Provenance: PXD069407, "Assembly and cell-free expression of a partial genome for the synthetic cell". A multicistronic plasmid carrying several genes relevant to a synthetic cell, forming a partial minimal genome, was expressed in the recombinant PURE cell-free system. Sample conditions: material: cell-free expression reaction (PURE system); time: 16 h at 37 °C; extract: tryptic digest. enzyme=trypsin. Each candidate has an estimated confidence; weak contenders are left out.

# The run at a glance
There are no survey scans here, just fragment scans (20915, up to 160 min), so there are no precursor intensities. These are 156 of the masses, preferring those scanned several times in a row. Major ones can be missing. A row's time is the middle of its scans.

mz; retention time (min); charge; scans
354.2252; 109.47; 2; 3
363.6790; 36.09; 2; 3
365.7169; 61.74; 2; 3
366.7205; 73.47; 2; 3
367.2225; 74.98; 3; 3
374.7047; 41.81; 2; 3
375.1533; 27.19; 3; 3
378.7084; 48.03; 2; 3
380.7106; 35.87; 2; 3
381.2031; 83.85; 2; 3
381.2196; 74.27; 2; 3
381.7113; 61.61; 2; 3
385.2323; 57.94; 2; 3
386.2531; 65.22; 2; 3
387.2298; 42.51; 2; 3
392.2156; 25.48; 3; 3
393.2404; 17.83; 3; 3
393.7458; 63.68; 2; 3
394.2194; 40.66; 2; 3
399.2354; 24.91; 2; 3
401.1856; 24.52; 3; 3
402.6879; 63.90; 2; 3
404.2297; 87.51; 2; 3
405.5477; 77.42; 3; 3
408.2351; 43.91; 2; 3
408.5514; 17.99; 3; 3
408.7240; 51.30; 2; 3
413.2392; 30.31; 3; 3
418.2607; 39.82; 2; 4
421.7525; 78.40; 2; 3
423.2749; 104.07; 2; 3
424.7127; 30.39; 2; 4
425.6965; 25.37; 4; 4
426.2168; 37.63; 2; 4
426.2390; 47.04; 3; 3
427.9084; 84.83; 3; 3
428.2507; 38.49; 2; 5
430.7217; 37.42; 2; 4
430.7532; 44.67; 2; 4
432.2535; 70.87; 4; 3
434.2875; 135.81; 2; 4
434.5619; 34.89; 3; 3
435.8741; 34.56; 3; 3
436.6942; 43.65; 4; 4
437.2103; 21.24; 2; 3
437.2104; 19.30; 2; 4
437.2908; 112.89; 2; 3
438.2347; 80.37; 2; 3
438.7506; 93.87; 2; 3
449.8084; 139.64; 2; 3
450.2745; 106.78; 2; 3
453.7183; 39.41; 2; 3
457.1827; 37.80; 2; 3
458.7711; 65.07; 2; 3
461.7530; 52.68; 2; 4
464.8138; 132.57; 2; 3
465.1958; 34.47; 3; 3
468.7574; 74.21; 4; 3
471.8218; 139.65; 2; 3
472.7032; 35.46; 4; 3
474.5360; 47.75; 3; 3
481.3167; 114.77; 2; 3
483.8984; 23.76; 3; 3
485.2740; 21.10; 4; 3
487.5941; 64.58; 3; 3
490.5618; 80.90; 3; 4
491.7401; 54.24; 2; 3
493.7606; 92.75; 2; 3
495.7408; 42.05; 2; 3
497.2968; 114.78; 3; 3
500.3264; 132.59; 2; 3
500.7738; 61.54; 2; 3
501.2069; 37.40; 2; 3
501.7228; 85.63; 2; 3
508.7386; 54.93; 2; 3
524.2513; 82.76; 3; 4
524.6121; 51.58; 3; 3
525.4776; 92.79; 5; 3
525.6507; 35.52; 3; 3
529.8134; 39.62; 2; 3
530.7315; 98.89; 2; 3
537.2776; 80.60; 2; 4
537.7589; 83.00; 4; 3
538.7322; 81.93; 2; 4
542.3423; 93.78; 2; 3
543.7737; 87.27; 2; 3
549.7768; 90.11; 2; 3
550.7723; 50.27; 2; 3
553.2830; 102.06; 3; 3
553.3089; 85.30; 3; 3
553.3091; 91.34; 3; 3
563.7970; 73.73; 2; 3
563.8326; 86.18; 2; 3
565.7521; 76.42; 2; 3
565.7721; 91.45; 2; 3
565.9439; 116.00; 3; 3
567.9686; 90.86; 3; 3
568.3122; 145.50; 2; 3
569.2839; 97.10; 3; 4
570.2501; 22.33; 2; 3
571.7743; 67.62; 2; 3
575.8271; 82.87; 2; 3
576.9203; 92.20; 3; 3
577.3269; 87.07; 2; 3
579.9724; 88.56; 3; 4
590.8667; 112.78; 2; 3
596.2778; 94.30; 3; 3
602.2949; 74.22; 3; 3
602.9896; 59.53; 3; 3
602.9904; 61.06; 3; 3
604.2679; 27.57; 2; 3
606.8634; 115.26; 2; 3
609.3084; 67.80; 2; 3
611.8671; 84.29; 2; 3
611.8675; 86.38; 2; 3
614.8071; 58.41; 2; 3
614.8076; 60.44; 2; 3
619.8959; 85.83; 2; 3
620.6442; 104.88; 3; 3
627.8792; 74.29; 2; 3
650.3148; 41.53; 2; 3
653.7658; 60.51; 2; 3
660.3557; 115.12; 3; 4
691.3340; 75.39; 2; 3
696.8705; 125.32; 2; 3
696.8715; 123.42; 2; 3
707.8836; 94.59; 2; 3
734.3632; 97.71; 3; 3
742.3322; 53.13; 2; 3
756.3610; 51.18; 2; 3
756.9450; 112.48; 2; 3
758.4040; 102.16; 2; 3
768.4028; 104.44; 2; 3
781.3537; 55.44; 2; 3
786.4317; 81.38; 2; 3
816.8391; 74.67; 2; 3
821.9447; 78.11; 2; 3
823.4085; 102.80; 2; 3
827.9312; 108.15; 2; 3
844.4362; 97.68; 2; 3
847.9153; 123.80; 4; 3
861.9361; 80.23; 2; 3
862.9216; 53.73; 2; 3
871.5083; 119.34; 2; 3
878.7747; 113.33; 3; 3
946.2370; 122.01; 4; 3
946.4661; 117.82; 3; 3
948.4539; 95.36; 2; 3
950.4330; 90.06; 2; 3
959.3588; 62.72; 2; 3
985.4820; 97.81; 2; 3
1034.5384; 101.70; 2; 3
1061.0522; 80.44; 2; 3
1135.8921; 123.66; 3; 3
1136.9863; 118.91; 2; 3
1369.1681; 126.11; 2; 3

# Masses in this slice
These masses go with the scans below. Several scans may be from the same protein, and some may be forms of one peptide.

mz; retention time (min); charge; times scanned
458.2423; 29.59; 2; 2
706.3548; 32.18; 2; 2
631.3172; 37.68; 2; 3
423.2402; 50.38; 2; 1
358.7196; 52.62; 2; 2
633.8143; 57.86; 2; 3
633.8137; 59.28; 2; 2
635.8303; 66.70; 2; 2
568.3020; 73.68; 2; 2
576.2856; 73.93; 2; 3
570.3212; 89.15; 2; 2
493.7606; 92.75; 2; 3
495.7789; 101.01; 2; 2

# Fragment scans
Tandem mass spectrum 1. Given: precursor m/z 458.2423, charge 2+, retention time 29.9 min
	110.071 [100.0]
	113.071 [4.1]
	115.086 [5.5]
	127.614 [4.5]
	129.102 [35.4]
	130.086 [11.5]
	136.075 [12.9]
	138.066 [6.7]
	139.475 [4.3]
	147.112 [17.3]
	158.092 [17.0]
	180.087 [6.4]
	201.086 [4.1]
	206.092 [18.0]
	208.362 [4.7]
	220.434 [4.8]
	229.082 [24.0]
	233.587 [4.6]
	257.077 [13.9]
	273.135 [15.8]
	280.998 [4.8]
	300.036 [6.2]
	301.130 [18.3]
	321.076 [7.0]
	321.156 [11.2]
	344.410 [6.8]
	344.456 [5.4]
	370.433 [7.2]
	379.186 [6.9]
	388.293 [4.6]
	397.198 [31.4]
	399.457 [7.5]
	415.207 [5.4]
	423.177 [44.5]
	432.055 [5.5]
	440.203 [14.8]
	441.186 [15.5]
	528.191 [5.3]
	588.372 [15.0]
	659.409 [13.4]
Match: (+26)-DDAEALKK
How sure: 0.85
From: Large ribosomal subunit protein bL12 (rplL, P0A7K4, Escherichia coli)
Interpreted peaks:
m/z 147.112: y1+ +K
m/z 388.293: y3+ +LK
m/z 588.372: y5+ +EA
m/z 659.409: y6+ +A
m/z 257.077: b2+ +(+26)-DD
m/z 528.191: b5+ +AEA
m/z 129.102: y1-H2O+
m/z 130.086: y1-NH3+
m/z 229.082: a2+

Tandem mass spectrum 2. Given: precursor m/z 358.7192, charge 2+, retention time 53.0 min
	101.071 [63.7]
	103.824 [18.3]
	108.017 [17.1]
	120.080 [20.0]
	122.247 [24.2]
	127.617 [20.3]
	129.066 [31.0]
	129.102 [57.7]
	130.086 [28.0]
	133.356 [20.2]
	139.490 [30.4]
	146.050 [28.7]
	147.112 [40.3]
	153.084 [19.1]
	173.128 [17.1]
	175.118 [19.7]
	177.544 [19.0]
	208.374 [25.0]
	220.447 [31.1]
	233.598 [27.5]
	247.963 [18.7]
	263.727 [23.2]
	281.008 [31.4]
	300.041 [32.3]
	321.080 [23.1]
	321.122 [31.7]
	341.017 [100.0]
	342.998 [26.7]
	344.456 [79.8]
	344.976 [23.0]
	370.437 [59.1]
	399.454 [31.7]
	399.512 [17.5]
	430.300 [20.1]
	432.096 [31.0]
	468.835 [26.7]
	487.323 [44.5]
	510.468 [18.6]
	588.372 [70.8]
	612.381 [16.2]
Match: GATGLGLK
How sure: 0.99
From: Large ribosomal subunit protein bL12 (rplL, P0A7K4, Escherichia coli)
Interpreted peaks:
m/z 147.112: y1+ +K
m/z 430.300: y4+ +LGL
m/z 487.323: y5+ +G
m/z 588.372: y6+ +T
m/z 129.066: b2+ +GA
m/z 129.102: y1-H2O+
m/z 130.086: y1-NH3+
m/z 101.071: a2+

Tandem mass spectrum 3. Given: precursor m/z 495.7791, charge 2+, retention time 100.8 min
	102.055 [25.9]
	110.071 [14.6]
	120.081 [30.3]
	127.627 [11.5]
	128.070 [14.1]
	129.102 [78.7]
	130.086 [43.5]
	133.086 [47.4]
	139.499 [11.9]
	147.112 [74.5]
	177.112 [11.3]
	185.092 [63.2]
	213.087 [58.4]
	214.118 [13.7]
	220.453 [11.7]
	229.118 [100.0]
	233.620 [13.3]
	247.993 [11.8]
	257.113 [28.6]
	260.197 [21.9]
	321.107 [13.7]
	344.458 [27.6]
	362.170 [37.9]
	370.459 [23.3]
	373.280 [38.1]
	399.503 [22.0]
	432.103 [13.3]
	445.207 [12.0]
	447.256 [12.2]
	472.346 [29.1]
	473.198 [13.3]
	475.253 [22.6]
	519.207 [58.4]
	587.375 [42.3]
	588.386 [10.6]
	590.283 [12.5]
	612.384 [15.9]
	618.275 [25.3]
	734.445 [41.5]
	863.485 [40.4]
Match: (+26)-TEFDVILK
How sure: 0.90
From: Large ribosomal subunit protein bL12 (rplL, P0A7K4, Escherichia coli)
Interpreted peaks:
m/z 147.112: y1+ +K
m/z 260.197: y2+ +L
m/z 373.280: y3+ +I
m/z 472.346: y4+ +V
m/z 587.375: y5+ +D
m/z 734.445: y6+ +F
m/z 863.485: y7+ +E
m/z 128.070: b1+ +(+26)-T
m/z 257.113: b2+ +E
m/z 519.207: b4+ +FD
m/z 618.275: b5+ +V
m/z 129.102: y1-H2O+
m/z 130.086: y1-NH3+
m/z 229.118: a2+
m/z 590.283: a5+
m/z 362.170: int. FDV
m/z 475.253: int. FDVI
m/z 102.055: imm(E)
m/z 120.081: imm(F)

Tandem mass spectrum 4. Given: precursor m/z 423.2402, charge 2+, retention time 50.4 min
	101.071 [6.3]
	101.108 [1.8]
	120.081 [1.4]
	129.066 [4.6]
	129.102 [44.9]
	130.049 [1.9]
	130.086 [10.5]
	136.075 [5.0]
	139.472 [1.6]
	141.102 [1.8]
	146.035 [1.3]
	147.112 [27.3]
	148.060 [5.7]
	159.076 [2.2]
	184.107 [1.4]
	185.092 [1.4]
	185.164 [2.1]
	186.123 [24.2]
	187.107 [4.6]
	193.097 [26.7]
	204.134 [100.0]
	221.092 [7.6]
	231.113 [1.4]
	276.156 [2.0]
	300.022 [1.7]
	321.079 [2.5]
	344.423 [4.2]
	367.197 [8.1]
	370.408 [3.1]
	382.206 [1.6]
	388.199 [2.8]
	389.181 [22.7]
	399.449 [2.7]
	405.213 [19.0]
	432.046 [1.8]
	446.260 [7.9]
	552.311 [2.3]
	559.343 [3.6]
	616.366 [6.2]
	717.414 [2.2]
Relative to scan 2, the neutral mass is about 129.04 Da heavier. Recurring here: that scan's b2+. Moved by the same mass: that scan's y1+ to 276.156 (y2+ here), y4+ to 559.343 (y5+ here), y5+ to 616.366 (y6+ here), y6+ to 717.414 (y7+ here).
Match: GATGLGLKE
How sure: 0.90
From: Large ribosomal subunit protein bL12 (rplL, P0A7K4, Escherichia coli)
Interpreted peaks:
m/z 148.060: y1+ +E
m/z 276.156: y2+ +K
m/z 446.260: y4+ +GL
m/z 559.343: y5+ +L
m/z 616.366: y6+ +G
m/z 717.414: y7+ +T
m/z 129.066: b2+ +GA
m/z 130.049: y1-H2O+
m/z 382.206: b5-H2O+
m/z 552.311: b7-H2O+
m/z 101.071: a2+
m/z 101.108: imm(K)

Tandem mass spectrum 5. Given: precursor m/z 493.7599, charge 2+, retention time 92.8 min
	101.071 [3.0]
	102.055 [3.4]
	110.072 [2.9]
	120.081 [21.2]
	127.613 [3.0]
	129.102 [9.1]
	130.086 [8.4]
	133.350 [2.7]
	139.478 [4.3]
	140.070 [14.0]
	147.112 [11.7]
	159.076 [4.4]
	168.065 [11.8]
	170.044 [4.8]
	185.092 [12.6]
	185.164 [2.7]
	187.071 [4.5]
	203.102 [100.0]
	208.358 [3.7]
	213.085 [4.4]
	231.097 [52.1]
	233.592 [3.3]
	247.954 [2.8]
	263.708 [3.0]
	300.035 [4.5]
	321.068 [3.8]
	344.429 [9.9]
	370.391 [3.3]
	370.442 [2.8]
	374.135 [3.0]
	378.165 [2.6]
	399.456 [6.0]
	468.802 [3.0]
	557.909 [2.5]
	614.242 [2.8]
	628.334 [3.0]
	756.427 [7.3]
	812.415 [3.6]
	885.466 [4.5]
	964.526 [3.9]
Match: TEFDVILK + a sodium ion in place of a proton (+21.982 Da) (site open)
How sure: 0.90
From: Large ribosomal subunit protein bL12 (rplL, P0A7K4, Escherichia coli)
Interpreted peaks:
m/z 147.112: y1+ +K
m/z 756.427: y6+
m/z 885.466: y7+ +E
m/z 231.097: b2+ +TE
m/z 378.165: b3+ +F
m/z 614.242: b5+ +D(na)V
m/z 129.102: y1-H2O+
m/z 130.086: y1-NH3+
m/z 213.085: b2-H2O+
m/z 203.102: a2+
m/z 102.055: imm(E)
m/z 120.081: imm(F)

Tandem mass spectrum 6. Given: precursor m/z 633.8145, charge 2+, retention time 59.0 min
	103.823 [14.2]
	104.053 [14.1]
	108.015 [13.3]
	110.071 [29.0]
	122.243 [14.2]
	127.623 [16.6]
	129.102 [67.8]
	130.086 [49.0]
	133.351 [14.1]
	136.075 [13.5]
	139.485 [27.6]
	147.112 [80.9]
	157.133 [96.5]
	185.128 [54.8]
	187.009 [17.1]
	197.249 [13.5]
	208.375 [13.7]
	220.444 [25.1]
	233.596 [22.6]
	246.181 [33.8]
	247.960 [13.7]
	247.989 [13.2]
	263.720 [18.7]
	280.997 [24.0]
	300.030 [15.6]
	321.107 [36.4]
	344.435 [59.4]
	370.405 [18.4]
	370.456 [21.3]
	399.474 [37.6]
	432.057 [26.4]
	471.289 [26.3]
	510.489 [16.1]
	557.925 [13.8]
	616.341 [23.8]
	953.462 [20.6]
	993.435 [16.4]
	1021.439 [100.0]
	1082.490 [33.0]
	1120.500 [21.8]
Match: ALEEAGAEVEVK, carrying a sodium ion in place of a proton (+21.982 Da) at an undetermined site
How sure: 0.30
From: Large ribosomal subunit protein bL12 (rplL, P0A7K4, Escherichia coli), if the peptide is right
Interpreted peaks:
m/z 147.112: y1+ +K
m/z 246.181: y2+ +V
m/z 953.462: y9+
m/z 1082.490: y10+ +E
m/z 185.128: b2+ +AL
m/z 1021.439: b10+
m/z 1120.500: b11+ +V
m/z 129.102: y1-H2O+
m/z 130.086: y1-NH3+
m/z 157.133: a2+

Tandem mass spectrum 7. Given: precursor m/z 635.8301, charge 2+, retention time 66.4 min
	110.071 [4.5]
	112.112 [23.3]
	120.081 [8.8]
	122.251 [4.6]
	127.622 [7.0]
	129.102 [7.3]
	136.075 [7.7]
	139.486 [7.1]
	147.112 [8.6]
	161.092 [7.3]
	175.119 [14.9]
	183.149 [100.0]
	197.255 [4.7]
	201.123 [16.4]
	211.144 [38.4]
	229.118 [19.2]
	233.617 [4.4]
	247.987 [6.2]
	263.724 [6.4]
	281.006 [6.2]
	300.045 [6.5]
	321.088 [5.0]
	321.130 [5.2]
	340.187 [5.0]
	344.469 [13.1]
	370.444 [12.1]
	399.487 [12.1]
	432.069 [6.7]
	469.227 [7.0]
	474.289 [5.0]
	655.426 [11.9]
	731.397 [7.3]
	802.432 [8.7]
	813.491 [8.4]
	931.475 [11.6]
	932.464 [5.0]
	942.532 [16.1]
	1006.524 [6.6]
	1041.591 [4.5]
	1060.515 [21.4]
Match: (+26)-ALEEAGAEVEVK
How sure: 0.80
From: Large ribosomal subunit protein bL12 (rplL, P0A7K4, Escherichia coli), if the peptide is right
Interpreted peaks:
m/z 147.112: y1+ +K
m/z 474.289: y4+ +VEV
m/z 731.397: y7+ +GAE
m/z 802.432: y8+ +A
m/z 931.475: y9+ +E
m/z 1060.515: y10+ +E
m/z 211.144: b2+ +(+26)-AL
m/z 340.187: b3+ +E
m/z 469.227: b4+ +E
m/z 129.102: y1-H2O+
m/z 183.149: a2+
m/z 201.123: int. EV-CO
m/z 229.118: int. EV

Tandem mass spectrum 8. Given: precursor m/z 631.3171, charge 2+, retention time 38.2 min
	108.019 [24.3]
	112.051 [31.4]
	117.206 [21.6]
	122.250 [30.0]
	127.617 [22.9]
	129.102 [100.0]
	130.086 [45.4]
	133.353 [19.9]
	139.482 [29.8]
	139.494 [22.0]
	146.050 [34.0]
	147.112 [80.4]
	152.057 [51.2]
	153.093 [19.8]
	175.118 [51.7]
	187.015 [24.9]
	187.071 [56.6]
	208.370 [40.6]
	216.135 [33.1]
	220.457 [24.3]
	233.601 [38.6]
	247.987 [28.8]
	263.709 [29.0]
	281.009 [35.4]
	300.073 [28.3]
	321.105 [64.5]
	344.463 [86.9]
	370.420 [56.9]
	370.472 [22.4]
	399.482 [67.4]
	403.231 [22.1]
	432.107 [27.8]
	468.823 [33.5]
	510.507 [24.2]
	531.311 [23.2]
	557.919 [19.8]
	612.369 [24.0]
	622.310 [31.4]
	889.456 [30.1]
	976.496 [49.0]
Match: EGVSKDDAEALK
How sure: 0.90
From: Large ribosomal subunit protein bL12 (rplL, P0A7K4, Escherichia coli)
Interpreted peaks:
m/z 147.112: y1+ +K
m/z 531.311: y5+
m/z 889.456: y8+ +KDD
m/z 976.496: y9+ +S
m/z 187.071: b2+ +EG
m/z 129.102: y1-H2O+
m/z 130.086: y1-NH3+
m/z 622.310: precursor-H2O++

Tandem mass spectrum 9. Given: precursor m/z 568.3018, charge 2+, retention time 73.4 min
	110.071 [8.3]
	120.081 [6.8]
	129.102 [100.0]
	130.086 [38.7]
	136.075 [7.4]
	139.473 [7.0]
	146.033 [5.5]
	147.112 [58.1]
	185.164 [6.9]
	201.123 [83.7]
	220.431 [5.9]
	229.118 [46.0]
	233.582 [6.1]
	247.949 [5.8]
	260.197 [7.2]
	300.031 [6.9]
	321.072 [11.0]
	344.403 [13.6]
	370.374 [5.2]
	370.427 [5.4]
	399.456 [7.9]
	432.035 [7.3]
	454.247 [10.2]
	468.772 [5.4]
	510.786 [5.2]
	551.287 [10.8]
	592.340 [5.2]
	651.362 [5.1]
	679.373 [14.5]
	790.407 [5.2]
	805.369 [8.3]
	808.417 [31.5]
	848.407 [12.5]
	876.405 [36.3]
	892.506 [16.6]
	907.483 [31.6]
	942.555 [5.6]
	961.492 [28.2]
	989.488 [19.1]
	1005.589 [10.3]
Match: unknown

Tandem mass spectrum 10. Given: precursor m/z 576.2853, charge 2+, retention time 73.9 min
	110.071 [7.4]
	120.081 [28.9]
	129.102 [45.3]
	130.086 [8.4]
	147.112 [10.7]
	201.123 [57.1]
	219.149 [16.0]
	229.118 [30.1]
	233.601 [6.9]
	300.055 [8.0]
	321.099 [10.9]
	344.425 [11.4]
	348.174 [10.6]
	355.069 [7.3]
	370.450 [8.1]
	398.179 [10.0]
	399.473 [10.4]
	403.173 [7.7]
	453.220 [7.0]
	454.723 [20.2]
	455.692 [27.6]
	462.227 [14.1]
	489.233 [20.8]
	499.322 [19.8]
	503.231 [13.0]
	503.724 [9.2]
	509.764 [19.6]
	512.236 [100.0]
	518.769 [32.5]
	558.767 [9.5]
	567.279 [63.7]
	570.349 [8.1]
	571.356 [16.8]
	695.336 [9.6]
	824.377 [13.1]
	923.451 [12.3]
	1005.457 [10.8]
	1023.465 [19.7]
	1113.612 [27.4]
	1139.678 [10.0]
Match: no peptide assigned

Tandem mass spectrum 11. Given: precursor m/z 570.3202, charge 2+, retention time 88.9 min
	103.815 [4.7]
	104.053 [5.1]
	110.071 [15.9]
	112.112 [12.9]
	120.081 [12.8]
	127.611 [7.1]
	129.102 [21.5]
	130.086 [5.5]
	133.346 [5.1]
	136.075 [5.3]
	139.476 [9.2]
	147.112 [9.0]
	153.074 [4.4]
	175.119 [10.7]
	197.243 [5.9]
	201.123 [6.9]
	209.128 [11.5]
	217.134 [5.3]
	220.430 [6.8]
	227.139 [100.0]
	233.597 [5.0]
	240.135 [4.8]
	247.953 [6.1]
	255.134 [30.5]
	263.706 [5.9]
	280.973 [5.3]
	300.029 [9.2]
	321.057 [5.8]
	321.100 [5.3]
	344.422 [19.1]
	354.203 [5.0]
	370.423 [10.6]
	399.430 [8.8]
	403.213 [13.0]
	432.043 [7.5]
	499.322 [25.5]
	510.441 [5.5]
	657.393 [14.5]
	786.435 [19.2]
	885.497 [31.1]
Match: (+26)-DLVESAPAALK
How sure: 0.80
From: Large ribosomal subunit protein bL12 (rplL, P0A7K4, Escherichia coli), if the peptide is right
Interpreted peaks:
m/z 147.112: y1+ +K
m/z 499.322: y5+
m/z 657.393: y7+ +SA
m/z 786.435: y8+ +E
m/z 885.497: y9+ +V
m/z 255.134: b2+ +(+26)-DL
m/z 354.203: b3+ +V
m/z 129.102: y1-H2O+
m/z 130.086: y1-NH3+
m/z 227.139: a2+
m/z 240.135: int. APA

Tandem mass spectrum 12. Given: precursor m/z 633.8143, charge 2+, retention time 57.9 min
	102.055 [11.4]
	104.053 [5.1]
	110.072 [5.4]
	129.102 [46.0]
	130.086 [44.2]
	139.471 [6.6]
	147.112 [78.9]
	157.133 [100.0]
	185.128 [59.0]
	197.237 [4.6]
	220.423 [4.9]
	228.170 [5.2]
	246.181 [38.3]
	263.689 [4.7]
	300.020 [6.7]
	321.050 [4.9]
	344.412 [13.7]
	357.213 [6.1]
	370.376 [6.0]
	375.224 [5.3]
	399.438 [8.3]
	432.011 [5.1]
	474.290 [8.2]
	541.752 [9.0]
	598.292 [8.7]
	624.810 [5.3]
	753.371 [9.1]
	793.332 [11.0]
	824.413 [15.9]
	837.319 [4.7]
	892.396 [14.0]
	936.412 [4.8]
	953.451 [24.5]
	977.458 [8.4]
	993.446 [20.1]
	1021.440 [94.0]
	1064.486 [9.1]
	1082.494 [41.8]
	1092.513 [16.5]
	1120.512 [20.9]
Match: unidentified

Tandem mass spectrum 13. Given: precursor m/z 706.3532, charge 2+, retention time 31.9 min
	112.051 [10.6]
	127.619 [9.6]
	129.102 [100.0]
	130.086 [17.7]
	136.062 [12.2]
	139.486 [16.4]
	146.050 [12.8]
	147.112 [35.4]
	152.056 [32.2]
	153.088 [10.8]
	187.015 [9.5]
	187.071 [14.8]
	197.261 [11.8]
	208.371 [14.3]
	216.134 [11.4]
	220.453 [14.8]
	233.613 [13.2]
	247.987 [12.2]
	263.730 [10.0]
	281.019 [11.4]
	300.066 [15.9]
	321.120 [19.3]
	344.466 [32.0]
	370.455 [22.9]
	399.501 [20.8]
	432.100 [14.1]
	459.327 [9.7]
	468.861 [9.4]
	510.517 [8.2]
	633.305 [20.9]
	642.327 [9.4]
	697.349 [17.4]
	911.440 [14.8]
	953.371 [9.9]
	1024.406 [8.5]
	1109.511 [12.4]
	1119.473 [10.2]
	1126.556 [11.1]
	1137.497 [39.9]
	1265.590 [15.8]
Compared with scan 8, this peptide measures about 150.07 Da heavier. The peaks in common include scan 8's b2+ and y1+. Shifted by that mass: scan 8's y9+ to 1126.556 (y10+ here).
Match: EGVSKDDAEALKK + a sodium ion in place of a proton (+21.982 Da) (site open)
How sure: 0.90
From: Large ribosomal subunit protein bL12 (rplL, P0A7K4, Escherichia coli)
Interpreted peaks:
m/z 147.112: y1+ +K
m/z 459.327: y4+ +ALK
m/z 911.440: y8+
m/z 1126.556: y10+ +SK
m/z 187.071: b2+ +EG
m/z 953.371: b9+
m/z 1024.406: b10+ +A
m/z 1137.497: b11+ +L
m/z 1265.590: b12+ +K
m/z 633.305: b12++
m/z 129.102: y1-H2O+
m/z 130.086: y1-NH3+
m/z 1119.473: b11-H2O+
m/z 697.349: precursor-H2O++

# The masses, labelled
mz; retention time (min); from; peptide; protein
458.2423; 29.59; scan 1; (+26)-DDAEALKK; rplL
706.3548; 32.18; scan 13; EGVSKDDAEALKK with a sodium ion in place of a proton (+21.982 Da) (unlocalised); rplL
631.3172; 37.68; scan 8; EGVSKDDAEALK; rplL
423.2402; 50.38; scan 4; GATGLGLKE; rplL
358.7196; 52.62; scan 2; GATGLGLK; rplL
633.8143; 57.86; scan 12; unlabelled; -
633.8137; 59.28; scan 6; ALEEAGAEVEVK + a sodium ion in place of a proton (+21.982 Da) (site open) (only a guess); rplL, if the peptide is right
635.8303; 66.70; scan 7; (+26)-ALEEAGAEVEVK (uncertain); rplL, if the peptide is right
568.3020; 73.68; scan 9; unlabelled; -
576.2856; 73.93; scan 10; unlabelled; -
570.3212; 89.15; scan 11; (+26)-DLVESAPAALK (uncertain); rplL, if the peptide is right
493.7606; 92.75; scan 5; TEFDVILK with a sodium ion in place of a proton (+21.982 Da) (unlocalised); rplL
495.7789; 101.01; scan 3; (+26)-TEFDVILK; rplL

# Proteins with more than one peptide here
- Scans 1, 2, 3, 4, 5, 8 and 13: 6 peptides of Large ribosomal subunit protein bL12 (rplL, P0A7K4, Escherichia coli). These scans cover residues 53-60, 75-83 and 97-109 of its 121 residues. Scans 6, 7 and 11 may belong here too.